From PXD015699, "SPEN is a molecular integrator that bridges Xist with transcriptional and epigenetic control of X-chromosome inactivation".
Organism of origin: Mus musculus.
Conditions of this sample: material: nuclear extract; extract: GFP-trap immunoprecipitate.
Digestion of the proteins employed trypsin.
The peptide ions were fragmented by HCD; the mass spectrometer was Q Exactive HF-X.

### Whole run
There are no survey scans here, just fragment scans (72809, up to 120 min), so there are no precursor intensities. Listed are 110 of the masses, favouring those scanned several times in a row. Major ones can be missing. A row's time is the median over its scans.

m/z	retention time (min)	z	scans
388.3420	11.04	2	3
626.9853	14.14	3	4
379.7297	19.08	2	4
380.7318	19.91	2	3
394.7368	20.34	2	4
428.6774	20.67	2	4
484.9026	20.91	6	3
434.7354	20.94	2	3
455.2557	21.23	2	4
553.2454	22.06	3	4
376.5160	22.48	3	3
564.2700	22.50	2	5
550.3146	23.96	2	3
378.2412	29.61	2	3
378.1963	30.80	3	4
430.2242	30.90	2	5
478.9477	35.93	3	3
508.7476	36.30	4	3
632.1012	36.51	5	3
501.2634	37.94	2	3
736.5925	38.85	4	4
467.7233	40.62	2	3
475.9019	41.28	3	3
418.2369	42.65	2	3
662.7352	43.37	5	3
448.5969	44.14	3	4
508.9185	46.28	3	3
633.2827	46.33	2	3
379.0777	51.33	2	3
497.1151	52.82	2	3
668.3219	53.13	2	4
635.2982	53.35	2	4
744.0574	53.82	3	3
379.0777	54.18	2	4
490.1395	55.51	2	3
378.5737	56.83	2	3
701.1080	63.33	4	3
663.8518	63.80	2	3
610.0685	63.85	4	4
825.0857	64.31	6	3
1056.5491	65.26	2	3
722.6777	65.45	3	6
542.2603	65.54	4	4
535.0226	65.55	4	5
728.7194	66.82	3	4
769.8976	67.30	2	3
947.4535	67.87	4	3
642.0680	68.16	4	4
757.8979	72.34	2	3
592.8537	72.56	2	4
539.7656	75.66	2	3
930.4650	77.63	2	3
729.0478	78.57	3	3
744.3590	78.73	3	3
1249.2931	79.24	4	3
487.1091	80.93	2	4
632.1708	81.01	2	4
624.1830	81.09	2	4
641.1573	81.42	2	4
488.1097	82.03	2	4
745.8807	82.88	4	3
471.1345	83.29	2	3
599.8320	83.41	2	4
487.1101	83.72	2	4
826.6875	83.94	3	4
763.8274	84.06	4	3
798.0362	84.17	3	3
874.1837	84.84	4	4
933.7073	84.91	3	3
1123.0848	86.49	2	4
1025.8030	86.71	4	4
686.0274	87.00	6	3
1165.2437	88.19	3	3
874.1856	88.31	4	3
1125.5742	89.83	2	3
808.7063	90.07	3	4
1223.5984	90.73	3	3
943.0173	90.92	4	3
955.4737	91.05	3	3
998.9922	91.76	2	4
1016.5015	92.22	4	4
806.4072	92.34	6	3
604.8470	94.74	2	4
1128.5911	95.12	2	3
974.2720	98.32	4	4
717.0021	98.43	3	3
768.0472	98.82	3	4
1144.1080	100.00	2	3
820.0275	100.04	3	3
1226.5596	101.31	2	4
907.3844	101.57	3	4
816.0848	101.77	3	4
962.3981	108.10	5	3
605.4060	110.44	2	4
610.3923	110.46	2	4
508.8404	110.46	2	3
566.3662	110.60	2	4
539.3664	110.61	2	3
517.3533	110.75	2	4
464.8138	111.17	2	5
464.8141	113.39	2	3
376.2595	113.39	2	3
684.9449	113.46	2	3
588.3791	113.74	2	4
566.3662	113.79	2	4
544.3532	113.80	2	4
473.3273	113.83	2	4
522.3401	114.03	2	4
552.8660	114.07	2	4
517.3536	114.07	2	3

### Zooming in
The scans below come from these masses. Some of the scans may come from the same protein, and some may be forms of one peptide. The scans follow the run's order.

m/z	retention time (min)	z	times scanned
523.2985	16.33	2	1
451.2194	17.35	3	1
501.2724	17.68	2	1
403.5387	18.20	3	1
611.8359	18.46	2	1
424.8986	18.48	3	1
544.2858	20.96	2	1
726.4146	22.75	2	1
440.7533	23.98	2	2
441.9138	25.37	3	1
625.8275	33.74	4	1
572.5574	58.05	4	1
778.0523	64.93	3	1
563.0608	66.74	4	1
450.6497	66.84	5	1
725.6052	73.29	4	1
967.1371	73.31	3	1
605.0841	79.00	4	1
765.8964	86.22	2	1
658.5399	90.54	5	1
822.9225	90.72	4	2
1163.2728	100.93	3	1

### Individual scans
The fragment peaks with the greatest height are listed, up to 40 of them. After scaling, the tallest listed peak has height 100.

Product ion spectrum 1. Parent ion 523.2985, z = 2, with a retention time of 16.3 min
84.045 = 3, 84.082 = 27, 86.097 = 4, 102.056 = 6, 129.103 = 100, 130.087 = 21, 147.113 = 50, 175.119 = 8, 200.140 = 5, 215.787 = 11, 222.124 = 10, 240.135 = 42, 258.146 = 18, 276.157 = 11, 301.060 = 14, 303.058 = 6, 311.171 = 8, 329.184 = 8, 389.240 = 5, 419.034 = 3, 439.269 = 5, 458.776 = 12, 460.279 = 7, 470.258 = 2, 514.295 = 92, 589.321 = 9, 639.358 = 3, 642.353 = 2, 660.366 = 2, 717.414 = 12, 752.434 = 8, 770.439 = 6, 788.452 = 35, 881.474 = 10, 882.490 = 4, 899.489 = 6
Best hit: EKAKEALEK
Reliability: 0.99
Source protein: Lupus La protein homolog (Ssb, P32067)
Identified fragments: 84.045 (imm. E-H2O), 84.082 (imm. K-NH3), 86.097 (imm. L/I), 102.056 (a1), 129.103 (y1-H2O), 130.087 (y1-NH3), 147.113 (y1), 200.140 (internal KA), 240.135 (b2-H2O), 258.146 (b2), 276.157 (y2), 311.171 (b3-H2O), 329.184 (b3), 389.240 (y3), 439.269 (b4-H2O), 458.776 (y8++), 460.279 (y4), 514.295 (precursor-H2O++), 589.321 (y5), 639.358 (b6-H2O), 717.414 (y6), 752.434 (b7-H2O), 770.439 (b7), 788.452 (y7), 881.474 (b8-H2O), 899.489 (b8)

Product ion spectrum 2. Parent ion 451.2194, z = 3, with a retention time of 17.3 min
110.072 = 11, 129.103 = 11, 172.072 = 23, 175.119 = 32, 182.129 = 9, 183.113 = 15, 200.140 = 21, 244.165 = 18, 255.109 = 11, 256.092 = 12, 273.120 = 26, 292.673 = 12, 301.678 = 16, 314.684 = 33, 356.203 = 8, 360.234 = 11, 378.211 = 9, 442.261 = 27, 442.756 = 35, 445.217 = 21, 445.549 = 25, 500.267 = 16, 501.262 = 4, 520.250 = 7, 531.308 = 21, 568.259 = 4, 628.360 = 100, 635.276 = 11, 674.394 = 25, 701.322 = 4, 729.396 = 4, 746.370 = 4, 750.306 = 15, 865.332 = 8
Best hit: TRFDDDDRRR
Reliability: 0.99
Source protein: Lupus La protein homolog (Ssb, P32067)
Identified fragments: 175.119 (y1), 244.165 (y3++), 292.673 (y4-H2O++), 301.678 (y4++), 445.217 (precursor-H2O+++), 445.549 (precursor-NH3+++), 520.250 (b4), 635.276 (b5), 750.306 (b6), 865.332 (b7)

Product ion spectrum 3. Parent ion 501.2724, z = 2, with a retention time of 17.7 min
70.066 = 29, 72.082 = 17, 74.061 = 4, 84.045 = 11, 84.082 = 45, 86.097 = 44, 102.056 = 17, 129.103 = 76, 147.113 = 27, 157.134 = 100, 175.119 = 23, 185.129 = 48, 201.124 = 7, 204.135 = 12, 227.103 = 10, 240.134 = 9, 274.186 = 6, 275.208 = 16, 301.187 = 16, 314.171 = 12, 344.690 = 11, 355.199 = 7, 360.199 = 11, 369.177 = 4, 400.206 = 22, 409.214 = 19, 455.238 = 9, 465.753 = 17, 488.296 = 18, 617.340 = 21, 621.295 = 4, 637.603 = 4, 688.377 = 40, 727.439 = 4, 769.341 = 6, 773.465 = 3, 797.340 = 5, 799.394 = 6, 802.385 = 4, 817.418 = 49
Best hit: ALEAEKNAR
Reliability: 0.99
Source protein: Nestin (Nes, Q6P5H2)
Identified fragments: 84.045 (imm. E-H2O), 84.082 (imm. K-NH3), 86.097 (imm. L/I), 102.056 (imm. E), 157.134 (a2), 175.119 (y1), 185.129 (b2), 314.171 (b3), 344.690 (y6++), 360.199 (y3), 400.206 (y7-H2O++), 409.214 (y7++), 465.753 (y8++), 488.296 (y4), 617.340 (y5), 688.377 (y6), 817.418 (y7)

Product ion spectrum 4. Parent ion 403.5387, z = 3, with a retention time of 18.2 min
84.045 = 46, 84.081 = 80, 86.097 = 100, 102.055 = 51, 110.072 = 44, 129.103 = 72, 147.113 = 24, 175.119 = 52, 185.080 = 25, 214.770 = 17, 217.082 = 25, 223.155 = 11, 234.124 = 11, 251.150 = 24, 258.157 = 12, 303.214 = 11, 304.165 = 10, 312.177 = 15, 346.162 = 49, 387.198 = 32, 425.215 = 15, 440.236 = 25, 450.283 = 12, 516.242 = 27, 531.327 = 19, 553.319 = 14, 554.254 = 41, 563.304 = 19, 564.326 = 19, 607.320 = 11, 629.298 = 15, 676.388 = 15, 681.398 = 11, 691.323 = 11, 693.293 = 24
Best hit: RTEEENFRK
Reliability: 0.90
Source protein: Cellular tumor antigen p53 (Tp53, P02340)
Identified fragments: 84.045 (imm. E-H2O), 84.081 (imm. K-NH3), 102.055 (imm. E), 129.103 (y1-H2O), 147.113 (y1), 258.157 (b2), 303.214 (y2), 387.198 (b3), 450.283 (y3), 516.242 (b4), 564.326 (y4)

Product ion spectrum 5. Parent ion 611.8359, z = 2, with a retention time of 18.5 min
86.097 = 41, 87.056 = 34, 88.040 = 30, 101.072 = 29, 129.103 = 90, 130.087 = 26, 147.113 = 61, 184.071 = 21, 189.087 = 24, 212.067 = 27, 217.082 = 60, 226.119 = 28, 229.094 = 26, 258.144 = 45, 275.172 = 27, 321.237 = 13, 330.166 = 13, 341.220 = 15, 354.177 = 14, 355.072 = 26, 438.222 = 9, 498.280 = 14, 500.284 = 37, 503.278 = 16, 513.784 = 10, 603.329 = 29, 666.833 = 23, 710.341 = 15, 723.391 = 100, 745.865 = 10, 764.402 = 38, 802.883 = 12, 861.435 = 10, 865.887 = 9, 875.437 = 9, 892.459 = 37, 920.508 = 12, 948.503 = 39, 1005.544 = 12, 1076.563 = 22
Best hit: AGNVRGPAPQQK
Reliability: 0.90
Source protein: Cyclin-A2 (Ccna2, P51943)
Identified fragments: 87.056 (imm. N), 101.072 (a2), 129.103 (y1-H2O), 130.087 (y1-NH3), 147.113 (y1), 226.119 (internal GPA), 258.144 (y2-NH3), 275.172 (y2), 354.177 (internal PQQ), 498.280 (b5), 500.284 (y4), 603.329 (precursor-NH3++), 723.391 (b8), 920.508 (a10), 948.503 (b10), 1076.563 (b11)

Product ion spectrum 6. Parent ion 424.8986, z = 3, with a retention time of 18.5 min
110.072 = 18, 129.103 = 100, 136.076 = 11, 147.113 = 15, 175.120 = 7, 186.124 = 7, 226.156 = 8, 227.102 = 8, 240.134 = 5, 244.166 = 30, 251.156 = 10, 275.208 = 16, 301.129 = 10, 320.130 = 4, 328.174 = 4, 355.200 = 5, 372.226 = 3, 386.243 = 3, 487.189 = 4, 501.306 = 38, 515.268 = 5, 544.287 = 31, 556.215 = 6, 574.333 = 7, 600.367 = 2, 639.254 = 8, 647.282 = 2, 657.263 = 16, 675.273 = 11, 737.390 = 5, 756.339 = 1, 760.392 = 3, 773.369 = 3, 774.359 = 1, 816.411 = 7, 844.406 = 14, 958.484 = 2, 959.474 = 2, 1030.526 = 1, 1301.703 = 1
Best hit: GKGNRPGYAGAPK
Reliability: 0.99
Source protein: Lupus La protein homolog (Ssb, P32067)
Identified fragments: 129.103 (y1-H2O), 136.076 (imm. Y), 147.113 (y1), 186.124 (b2), 226.156 (y2-H2O), 244.166 (y2), 328.174 (internal GNR), 355.200 (y4-NH3), 372.226 (y4), 515.268 (b11++), 544.287 (y11++), 760.392 (y8), 958.484 (b10)

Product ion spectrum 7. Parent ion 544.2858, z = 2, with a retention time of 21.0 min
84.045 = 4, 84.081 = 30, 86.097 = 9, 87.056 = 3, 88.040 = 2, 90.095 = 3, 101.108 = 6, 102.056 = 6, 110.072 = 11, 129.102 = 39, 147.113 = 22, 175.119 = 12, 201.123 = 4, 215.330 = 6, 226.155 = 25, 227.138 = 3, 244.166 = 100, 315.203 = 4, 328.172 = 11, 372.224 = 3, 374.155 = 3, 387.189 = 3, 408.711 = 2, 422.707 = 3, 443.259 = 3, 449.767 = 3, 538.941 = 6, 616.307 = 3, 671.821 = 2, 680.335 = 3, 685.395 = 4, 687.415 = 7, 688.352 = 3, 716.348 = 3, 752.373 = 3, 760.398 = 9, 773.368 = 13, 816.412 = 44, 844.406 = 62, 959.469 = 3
Against scan 6, this peptide measures about 185.12 Da lighter. Recurring here: scan 6's y1, y2, y4 and y8. Moved by the same mass, divided by the ion's charge: that scan's b10 to 773.368 (b8 here), b11++ to 422.707 (b9++ here).
Best hit: GNRPGYAGAPK
Reliability: 0.99
Source protein: Lupus La protein homolog (Ssb, P32067)
Identified fragments: 84.081 (imm. K-NH3), 87.056 (imm. N), 101.108 (imm. K), 129.102 (y1-H2O), 147.113 (y1), 226.155 (y2-H2O), 227.138 (y2-NH3), 244.166 (y2), 315.203 (y3), 328.172 (b3), 372.224 (y4), 387.189 (b8++), 422.707 (b9++), 443.259 (y5), 688.352 (a7), 716.348 (b7), 760.398 (y8), 773.368 (b8), 816.412 (a9), 844.406 (b9)

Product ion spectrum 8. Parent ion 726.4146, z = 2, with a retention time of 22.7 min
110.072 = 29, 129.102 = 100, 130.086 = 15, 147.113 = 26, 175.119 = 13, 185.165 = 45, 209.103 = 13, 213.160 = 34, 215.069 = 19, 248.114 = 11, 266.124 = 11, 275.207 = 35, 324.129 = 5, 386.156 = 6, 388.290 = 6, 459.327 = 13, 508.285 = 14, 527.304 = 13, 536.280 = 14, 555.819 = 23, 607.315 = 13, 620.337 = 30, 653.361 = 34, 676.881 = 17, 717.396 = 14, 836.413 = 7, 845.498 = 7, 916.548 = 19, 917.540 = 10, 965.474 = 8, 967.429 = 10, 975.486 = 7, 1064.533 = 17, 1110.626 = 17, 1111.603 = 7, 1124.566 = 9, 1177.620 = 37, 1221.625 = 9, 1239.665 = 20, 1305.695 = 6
Best hit: VLEGHAEKEALKK
Reliability: 0.99
Source protein: Lupus La protein homolog (Ssb, P32067)
Identified fragments: 110.072 (imm. H), 129.102 (y1-H2O), 130.086 (y1-NH3), 147.113 (y1), 185.165 (a2), 209.103 (internal HA), 213.160 (b2), 266.124 (internal GHA), 275.207 (y2), 324.129 (internal EGH), 388.290 (y3), 459.327 (y4), 508.285 (a5), 527.304 (y9++), 536.280 (b5), 555.819 (y10++), 607.315 (b6), 620.337 (y11++), 653.361 (b12++), 676.881 (y12++), 845.498 (y7), 916.548 (y8), 975.486 (b9-H2O), 1064.533 (b10), 1110.626 (y10), 1177.620 (b11), 1239.665 (y11), 1305.695 (b12)

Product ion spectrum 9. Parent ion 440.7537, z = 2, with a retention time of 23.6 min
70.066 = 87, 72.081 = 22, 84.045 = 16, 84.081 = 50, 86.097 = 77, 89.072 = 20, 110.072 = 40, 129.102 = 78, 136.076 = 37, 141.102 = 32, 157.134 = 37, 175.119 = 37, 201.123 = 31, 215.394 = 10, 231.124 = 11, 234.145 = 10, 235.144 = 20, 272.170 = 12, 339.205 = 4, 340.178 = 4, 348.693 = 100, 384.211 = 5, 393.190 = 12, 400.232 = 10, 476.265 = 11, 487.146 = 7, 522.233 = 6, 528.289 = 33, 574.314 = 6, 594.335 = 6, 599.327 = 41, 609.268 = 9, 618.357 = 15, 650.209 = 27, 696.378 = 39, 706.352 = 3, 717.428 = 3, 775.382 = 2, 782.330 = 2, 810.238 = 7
Best hit: LAPAQQPR
Reliability: 0.99
Source protein: Cyclin-A2 (Ccna2, P51943)
Identified fragments: 70.066 (imm. P), 84.045 (imm. Q-NH3), 86.097 (imm. L/I), 157.134 (a2), 175.119 (y1), 272.170 (y2), 340.178 (y6-NH3++), 348.693 (y6++), 384.211 (y7++), 400.232 (y3), 528.289 (y4), 599.327 (y5), 696.378 (y6)

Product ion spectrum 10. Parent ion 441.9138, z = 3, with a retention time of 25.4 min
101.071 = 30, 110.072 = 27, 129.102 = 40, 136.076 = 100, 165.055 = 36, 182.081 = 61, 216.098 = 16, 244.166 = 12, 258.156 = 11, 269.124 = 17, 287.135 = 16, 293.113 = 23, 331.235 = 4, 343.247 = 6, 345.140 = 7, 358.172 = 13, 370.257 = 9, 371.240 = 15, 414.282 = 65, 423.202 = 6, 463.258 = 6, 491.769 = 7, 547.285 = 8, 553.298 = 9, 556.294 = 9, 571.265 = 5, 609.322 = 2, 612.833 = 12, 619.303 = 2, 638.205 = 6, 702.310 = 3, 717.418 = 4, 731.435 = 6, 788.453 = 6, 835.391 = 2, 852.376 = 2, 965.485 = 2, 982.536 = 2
Relative to scan 8, this peptide measures about 128.10 Da lighter. Shifted by that mass, divided by the ion's charge: scan 8's y4 to 331.235 (y3 here), y7 to 717.418 (y6 here), y8 to 788.453 (y7 here), y9++ to 463.258 (y8++ here), y10 to 982.536 (y9 here).
Best hit: VLEGHAEKEALK
Reliability: 0.90
Source protein: Lupus La protein homolog (Ssb, P32067)
Identified fragments: 110.072 (imm. H), 129.102 (y1-H2O), 331.235 (y3), 463.258 (y8++), 491.769 (y9++), 547.285 (y10-H2O++), 556.294 (y10++), 612.833 (y11++), 717.418 (y6), 788.453 (y7), 982.536 (y9)

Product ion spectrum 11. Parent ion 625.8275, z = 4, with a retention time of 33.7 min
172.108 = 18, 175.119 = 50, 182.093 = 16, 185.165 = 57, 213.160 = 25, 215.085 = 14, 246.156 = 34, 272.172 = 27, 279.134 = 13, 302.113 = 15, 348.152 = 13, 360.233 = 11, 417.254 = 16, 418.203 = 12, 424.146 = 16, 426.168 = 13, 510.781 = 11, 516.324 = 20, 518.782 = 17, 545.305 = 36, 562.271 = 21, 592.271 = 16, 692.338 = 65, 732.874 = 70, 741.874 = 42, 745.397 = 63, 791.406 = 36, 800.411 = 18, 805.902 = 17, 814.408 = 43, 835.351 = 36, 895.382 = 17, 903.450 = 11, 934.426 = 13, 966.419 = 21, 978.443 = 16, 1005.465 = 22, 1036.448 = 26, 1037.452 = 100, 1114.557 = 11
Best hit: RSPSRPLPEVTDEYKNDVKNR
Reliability: 0.90
Source protein: Lupus La protein homolog (Ssb, P32067)
Identified fragments: 175.119 (y1), 417.254 (y3), 510.781 (b9++), 516.324 (y4), 518.782 (y8++), 732.874 (b13++), 745.397 (y6), 805.902 (b14-NH3++), 814.408 (b14++)

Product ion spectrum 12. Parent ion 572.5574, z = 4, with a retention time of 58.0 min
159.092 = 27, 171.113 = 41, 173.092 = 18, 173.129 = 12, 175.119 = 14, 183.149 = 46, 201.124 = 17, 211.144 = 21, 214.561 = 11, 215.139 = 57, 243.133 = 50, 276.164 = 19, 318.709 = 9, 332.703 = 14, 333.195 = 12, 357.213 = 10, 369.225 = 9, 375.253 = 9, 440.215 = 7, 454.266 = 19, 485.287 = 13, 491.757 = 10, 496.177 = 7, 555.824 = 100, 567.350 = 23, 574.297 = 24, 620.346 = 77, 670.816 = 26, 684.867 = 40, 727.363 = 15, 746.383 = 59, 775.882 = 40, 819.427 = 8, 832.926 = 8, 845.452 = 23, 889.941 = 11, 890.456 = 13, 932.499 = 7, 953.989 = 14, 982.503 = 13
Best hit: VAPLKDLPINDEHVTAGPSWK
Reliability: 0.99
Source protein: Cyclin-A2 (Ccna2, P51943)
Identified fragments: 159.092 (imm. W), 171.113 (b2), 333.195 (y2), 357.213 (internal LKD), 440.215 (internal PIND), 454.266 (internal PLKD), 491.757 (y9++), 496.177 (internal NDEH), 567.350 (internal PLKDL), 574.297 (y5), 670.816 (y12++), 727.363 (y13++), 746.383 (y7), 775.882 (y14++), 845.452 (y8), 889.941 (y16++), 953.989 (y17++), 982.503 (y9)

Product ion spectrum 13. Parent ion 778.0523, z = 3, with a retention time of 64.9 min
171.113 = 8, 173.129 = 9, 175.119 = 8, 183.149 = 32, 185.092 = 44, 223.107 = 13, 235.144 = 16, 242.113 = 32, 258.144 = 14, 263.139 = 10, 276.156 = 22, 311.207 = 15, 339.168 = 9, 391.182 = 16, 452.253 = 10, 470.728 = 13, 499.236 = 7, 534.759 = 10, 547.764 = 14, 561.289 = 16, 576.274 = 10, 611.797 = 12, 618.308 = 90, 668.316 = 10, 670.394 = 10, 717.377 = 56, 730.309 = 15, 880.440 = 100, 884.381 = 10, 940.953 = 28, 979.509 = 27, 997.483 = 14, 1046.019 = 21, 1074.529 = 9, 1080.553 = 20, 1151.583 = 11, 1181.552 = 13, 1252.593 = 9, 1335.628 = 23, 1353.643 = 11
Best hit: (ac)-AAGPISERNQDATVYVGGLDEK
Reliability: 0.99
Source protein: Splicing factor 3B subunit 4 (Sf3b4, Q8QZY9)
Identified fragments: 171.113 (internal GL), 185.092 (b2), 235.144 (internal VY-CO), 242.113 (b3), 258.144 (y2-H2O), 263.139 (internal VY), 276.156 (y2), 339.168 (b4), 391.182 (y3), 452.253 (b5), 561.289 (y5), 618.308 (y6), 717.377 (y7), 880.440 (y8), 940.953 (y17++), 979.509 (y9), 997.483 (y18++), 1046.019 (y19++), 1074.529 (y20++), 1080.553 (y10), 1151.583 (y11), 1181.552 (b11), 1252.593 (b12), 1335.628 (b13-H2O), 1353.643 (b13)

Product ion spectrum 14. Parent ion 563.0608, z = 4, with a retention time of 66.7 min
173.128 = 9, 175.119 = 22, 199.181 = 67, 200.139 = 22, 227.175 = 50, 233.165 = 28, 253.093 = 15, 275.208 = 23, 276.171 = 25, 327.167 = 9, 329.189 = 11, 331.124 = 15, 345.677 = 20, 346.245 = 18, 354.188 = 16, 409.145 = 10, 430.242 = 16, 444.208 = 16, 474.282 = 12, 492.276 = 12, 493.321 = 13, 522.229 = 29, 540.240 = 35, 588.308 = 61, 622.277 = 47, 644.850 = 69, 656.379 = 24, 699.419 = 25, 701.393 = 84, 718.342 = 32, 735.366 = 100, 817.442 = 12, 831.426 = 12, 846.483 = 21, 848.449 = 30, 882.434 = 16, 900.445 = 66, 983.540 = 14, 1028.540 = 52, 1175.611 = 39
Best hit: YKDTNLLILFKEDYFAKK
Reliability: 0.99
Source protein: Lupus La protein homolog (Ssb, P32067)
Identified fragments: 199.181 (internal LL-CO), 200.139 (internal AK), 227.175 (internal LL), 275.208 (y2), 276.171 (internal FK), 331.124 (internal DTN), 346.245 (y3), 444.208 (internal DTNL), 588.308 (y9++), 622.277 (b5), 644.850 (y10++), 656.379 (y5), 701.393 (y11++), 718.342 (b6-NH3), 735.366 (b6), 831.426 (b7-NH3), 848.449 (b7), 882.434 (y7-H2O), 900.445 (y7), 1028.540 (y8), 1175.611 (y9)
Probable co-eluting peptide: DHSSLLQGTMAEHFGVLTGPR/4 at m/z 564.03, with 175.119 (y1), 253.093 (b2), 430.242 (y4), 540.240 (b5), 699.419 (y7), 846.483 (y8), 983.540 (y9)

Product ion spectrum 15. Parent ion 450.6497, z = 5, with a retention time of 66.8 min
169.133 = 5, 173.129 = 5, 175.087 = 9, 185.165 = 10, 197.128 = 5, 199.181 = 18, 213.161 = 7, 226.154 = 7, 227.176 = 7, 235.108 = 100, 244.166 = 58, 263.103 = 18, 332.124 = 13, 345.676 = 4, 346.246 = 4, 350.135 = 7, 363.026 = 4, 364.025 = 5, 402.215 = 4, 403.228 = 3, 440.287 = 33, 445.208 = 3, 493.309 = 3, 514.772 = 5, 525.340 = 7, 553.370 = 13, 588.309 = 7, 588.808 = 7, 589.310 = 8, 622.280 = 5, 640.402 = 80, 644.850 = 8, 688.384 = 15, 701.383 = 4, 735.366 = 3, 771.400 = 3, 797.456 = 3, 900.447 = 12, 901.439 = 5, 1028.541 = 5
The same neutral mass as scan 14, at another charge and at about the same time. Shared peaks include scan 14's b5, b6, y3, y7, y8, y9++, y10++ and y11++.
Best hit: YKDTNLLILFKEDYFAKK
Reliability: 0.90
Source protein: Lupus La protein homolog (Ssb, P32067)
Identified fragments: 346.246 (y3), 493.309 (y4), 514.772 (y8++), 588.309 (y9++), 588.808 (y9++ M+1), 589.310 (y9++ M+2), 622.280 (b5), 644.850 (y10++), 701.383 (y11++), 735.366 (b6), 771.400 (y6), 900.447 (y7), 1028.541 (y8)

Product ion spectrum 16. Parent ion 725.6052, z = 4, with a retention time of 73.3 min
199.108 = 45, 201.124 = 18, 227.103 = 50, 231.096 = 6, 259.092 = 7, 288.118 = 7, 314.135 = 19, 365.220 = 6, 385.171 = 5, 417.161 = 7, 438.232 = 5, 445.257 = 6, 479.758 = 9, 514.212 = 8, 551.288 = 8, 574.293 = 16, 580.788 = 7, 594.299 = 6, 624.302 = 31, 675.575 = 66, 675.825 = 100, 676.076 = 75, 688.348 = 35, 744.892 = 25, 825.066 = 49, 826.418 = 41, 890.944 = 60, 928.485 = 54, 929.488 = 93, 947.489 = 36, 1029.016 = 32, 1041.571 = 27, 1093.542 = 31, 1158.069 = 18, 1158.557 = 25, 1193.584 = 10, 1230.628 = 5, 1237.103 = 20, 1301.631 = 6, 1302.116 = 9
Best hit: LSPESAEEYIEYLKSSDRLDEAAQR
Reliability: 0.99
Source protein: Pre-mRNA-splicing factor SYF1 (Xab2, Q9DCD2)
Identified fragments: 199.108 (internal PE-CO), 201.124 (b2), 227.103 (internal PE), 231.096 (internal EE-CO), 259.092 (internal EE), 288.118 (internal ESA), 314.135 (internal SPE), 385.171 (internal PESA), 417.161 (internal ESAE), 445.257 (y4), 479.758 (y8++), 514.212 (internal PESAE), 551.288 (y14+++), 574.293 (y5), 580.788 (y10++), 594.299 (y15+++), 624.302 (y11++), 675.575 (y23++++), 675.825 (y23++++ M+1), 676.076 (y23++++ M+2), 688.348 (y12++), 744.892 (y13++), 825.066 (y21+++), 826.418 (y14++), 890.944 (y15++), 947.489 (y16++), 1029.016 (y17++), 1093.542 (y18++), 1158.069 (y19++), 1193.584 (y20++), 1237.103 (y21++), 1301.631 (y22++)

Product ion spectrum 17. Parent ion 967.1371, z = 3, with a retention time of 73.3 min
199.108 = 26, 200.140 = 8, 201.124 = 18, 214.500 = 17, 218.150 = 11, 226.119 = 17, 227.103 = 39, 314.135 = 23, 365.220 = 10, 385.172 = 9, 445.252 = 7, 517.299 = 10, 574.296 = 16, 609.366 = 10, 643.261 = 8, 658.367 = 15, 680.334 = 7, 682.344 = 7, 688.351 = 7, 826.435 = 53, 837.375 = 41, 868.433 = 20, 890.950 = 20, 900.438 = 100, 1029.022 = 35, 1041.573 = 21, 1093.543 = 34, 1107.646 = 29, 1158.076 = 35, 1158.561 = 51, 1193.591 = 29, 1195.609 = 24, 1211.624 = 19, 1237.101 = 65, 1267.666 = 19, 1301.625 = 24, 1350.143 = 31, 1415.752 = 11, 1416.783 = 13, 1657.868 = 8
The same neutral mass as scan 16, at another charge and at about the same time. Recurring here: that scan's y14++, y15++, y17++, y18++, y19++, y20++, y21++ and y22++.
Best hit: LSPESAEEYIEYLKSSDRLDEAAQR
Reliability: 0.99
Source protein: Pre-mRNA-splicing factor SYF1 (Xab2, Q9DCD2)
Identified fragments: 201.124 (b2), 314.135 (internal SPE), 385.172 (internal PESA), 445.252 (y4), 574.296 (y5), 643.261 (internal PESAEE), 688.351 (y12++), 826.435 (y14++), 890.950 (y15++), 900.438 (y23+++), 1029.022 (y17++), 1093.543 (y18++), 1158.076 (y19++), 1193.591 (y20++), 1237.101 (y21++), 1301.625 (y22++), 1350.143 (y23++)

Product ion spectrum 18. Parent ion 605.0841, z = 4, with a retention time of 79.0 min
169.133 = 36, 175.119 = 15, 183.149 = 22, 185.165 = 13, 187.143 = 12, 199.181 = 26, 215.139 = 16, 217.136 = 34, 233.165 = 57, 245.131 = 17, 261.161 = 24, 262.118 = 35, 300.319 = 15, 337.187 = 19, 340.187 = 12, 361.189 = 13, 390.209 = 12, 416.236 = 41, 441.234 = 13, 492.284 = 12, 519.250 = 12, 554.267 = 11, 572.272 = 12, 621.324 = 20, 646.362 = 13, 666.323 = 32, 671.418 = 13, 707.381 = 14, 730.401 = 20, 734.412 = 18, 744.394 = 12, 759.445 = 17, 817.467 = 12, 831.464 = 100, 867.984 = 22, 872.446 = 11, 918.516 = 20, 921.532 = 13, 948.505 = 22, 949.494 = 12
Best hit: FLKEQIKLDEGWVPLETMIK
Reliability: 0.90
Source protein: Lupus La protein homolog (Ssb, P32067)
Identified fragments: 233.165 (a2), 261.161 (b2), 340.187 (internal PLE), 416.236 (y7++), 441.234 (internal PLET), 492.284 (y4), 572.272 (internal PLETM), 621.324 (y5), 646.362 (b5), 734.412 (y6), 744.394 (b12++), 759.445 (b6), 831.464 (y7)

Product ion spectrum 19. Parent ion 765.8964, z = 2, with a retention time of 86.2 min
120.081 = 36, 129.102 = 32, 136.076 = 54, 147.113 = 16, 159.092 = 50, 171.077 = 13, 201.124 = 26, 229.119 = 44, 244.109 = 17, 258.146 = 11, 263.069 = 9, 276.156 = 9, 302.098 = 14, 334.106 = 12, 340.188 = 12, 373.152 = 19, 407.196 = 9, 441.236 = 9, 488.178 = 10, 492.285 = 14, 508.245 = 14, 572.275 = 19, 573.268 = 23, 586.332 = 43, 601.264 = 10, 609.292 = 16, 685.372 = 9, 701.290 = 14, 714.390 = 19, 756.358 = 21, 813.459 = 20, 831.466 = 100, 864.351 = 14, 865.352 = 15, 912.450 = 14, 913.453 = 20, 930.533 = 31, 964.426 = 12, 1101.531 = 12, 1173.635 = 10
Best hit: LDEGWVPLETMIK
Reliability: 0.99
Source protein: Lupus La protein homolog (Ssb, P32067)
Identified fragments: 129.102 (y1-H2O), 147.113 (y1), 159.092 (imm. W), 201.124 (a2), 229.119 (b2), 302.098 (internal DEG), 340.188 (internal PLE), 441.236 (internal PLET), 488.178 (internal DEGW), 492.285 (y4), 572.275 (internal PLETM), 573.268 (a5), 601.264 (b5), 813.459 (y7-H2O), 831.466 (y7), 930.533 (y8), 1173.635 (y10)
Probable co-eluting peptide: WGEAGAEYVVESTGVFTTMEK/3 at m/z 764.36, with 244.109 (b2), 276.156 (y2), 373.152 (b3), 407.196 (y3), 508.245 (y4), 609.292 (y5), 701.290 (b7), 756.358 (y6), 864.351 (b8), 912.450 (y8)

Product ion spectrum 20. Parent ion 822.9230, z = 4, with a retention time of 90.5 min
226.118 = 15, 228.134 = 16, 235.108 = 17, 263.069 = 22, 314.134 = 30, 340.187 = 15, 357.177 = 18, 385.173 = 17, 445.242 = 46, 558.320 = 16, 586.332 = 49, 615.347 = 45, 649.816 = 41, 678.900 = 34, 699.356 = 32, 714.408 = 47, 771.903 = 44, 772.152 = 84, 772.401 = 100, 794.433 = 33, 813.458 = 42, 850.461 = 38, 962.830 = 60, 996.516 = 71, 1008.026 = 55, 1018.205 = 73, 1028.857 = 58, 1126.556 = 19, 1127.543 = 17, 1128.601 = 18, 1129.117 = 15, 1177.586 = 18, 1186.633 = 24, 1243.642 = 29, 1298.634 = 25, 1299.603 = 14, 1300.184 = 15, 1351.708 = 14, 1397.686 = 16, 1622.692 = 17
Best hit: GFPTDATLDDIKEWLDDKGQILNIQMRR
Reliability: 0.90
Source protein: Lupus La protein homolog (Ssb, P32067)
Identified fragments: 314.134 (internal PTD), 385.173 (internal PTDA), 445.242 (y3-NH3), 586.332 (y9++), 678.900 (y11++), 771.903 (y26++++), 772.152 (y26++++ M+1), 772.401 (y26++++ M+2), 850.461 (y14++), 962.830 (y24+++), 996.516 (y25+++), 1008.026 (y16++), 1028.857 (y26+++), 1128.601 (y18++), 1243.642 (y20++), 1300.184 (y21++)

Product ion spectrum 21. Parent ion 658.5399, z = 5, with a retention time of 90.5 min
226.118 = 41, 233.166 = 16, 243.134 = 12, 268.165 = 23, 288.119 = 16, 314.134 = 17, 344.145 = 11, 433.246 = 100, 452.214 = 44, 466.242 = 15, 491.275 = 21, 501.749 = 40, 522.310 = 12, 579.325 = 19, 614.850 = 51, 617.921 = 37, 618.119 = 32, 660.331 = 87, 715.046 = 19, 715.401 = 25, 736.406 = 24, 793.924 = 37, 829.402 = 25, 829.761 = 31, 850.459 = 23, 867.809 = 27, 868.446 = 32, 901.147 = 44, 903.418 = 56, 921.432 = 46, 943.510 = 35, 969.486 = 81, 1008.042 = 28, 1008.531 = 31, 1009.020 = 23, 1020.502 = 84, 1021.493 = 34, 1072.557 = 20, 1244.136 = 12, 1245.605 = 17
Best hit: GFPTDATLDDIKEWLDDKGQILNIQMRR
Reliability: 0.90
Source protein: Lupus La protein homolog (Ssb, P32067)
Identified fragments: 491.275 (y12+++), 522.310 (y8++), 614.850 (y10++), 715.046 (y17+++), 736.406 (y12++), 793.924 (y13++), 850.459 (y14++), 943.510 (y15++), 1008.042 (y16++)

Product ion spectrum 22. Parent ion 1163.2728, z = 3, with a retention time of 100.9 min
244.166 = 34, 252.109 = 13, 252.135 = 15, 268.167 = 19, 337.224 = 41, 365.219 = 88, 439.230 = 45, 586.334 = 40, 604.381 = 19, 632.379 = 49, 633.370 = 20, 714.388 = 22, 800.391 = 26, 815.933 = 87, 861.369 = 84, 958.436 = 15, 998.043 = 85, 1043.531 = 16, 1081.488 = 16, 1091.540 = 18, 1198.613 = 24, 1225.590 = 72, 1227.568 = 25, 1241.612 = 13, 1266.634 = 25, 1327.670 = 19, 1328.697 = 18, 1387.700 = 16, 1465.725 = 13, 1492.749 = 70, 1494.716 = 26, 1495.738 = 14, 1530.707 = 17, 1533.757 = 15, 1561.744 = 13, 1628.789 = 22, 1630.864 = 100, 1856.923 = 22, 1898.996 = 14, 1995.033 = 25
Best hit: HNPYMAFPPAVPGLPPGLPPAVSFGSLQGAFQPK via the M+1 peak
Reliability: 0.60
Source protein: Probable fibrosin-1 (Fbrs, Q8R089), if the peptide is right
Identified fragments: 244.166 (y2), 252.109 (b2), 252.135 (internal PPG), 268.167 (internal PAV), 365.219 (internal PPAV), 815.933 (y16++), 861.369 (b7), 958.436 (b8), 998.043 (y20++), 1225.590 (b11), 1266.634 (y12), 1492.749 (b14), 1630.864 (y16), 1856.923 (b18), 1995.033 (y20)

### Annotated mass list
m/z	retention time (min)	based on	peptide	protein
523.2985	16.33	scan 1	EKAKEALEK	Ssb
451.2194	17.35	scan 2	TRFDDDDRRR	Ssb
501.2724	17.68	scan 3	ALEAEKNAR	Nes
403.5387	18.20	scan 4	RTEEENFRK	Tp53
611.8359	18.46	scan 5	AGNVRGPAPQQK	Ccna2
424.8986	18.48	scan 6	GKGNRPGYAGAPK	Ssb
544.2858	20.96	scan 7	GNRPGYAGAPK	Ssb
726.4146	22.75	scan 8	VLEGHAEKEALKK	Ssb
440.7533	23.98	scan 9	LAPAQQPR	Ccna2
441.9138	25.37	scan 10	VLEGHAEKEALK	Ssb
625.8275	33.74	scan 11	RSPSRPLPEVTDEYKNDVKNR	Ssb
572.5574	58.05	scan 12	VAPLKDLPINDEHVTAGPSWK	Ccna2
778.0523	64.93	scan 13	(ac)-AAGPISERNQDATVYVGGLDEK	Sf3b4
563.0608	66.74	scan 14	YKDTNLLILFKEDYFAKK	Ssb
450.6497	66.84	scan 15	YKDTNLLILFKEDYFAKK	Ssb
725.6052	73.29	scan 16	LSPESAEEYIEYLKSSDRLDEAAQR	Xab2
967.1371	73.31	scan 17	LSPESAEEYIEYLKSSDRLDEAAQR	Xab2
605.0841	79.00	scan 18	FLKEQIKLDEGWVPLETMIK	Ssb
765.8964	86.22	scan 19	LDEGWVPLETMIK	Ssb
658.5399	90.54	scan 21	GFPTDATLDDIKEWLDDKGQILNIQMRR	Ssb
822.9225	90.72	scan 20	GFPTDATLDDIKEWLDDKGQILNIQMRR	Ssb
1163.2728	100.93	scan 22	HNPYMAFPPAVPGLPPGLPPAVSFGSLQGAFQPK via the M+1 peak (uncertain)	Fbrs, if the peptide is right

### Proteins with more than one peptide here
- Scans 1, 2, 6, 7, 8, 10, 11, 14, 15, 18, 19, 20 and 21: 11 peptides of Lupus La protein homolog (Ssb, P32067). These scans cover residues 35-54, 91-111, 117-144, 175-192, 276-284, 304-316, 355-367 and 377-386 of its 415 residues.
- Scans 5, 9 and 12: 3 peptides of Cyclin-A2 (Ccna2, P51943). These scans cover residues 32-39, 46-57 and 63-83 of its 422 residues.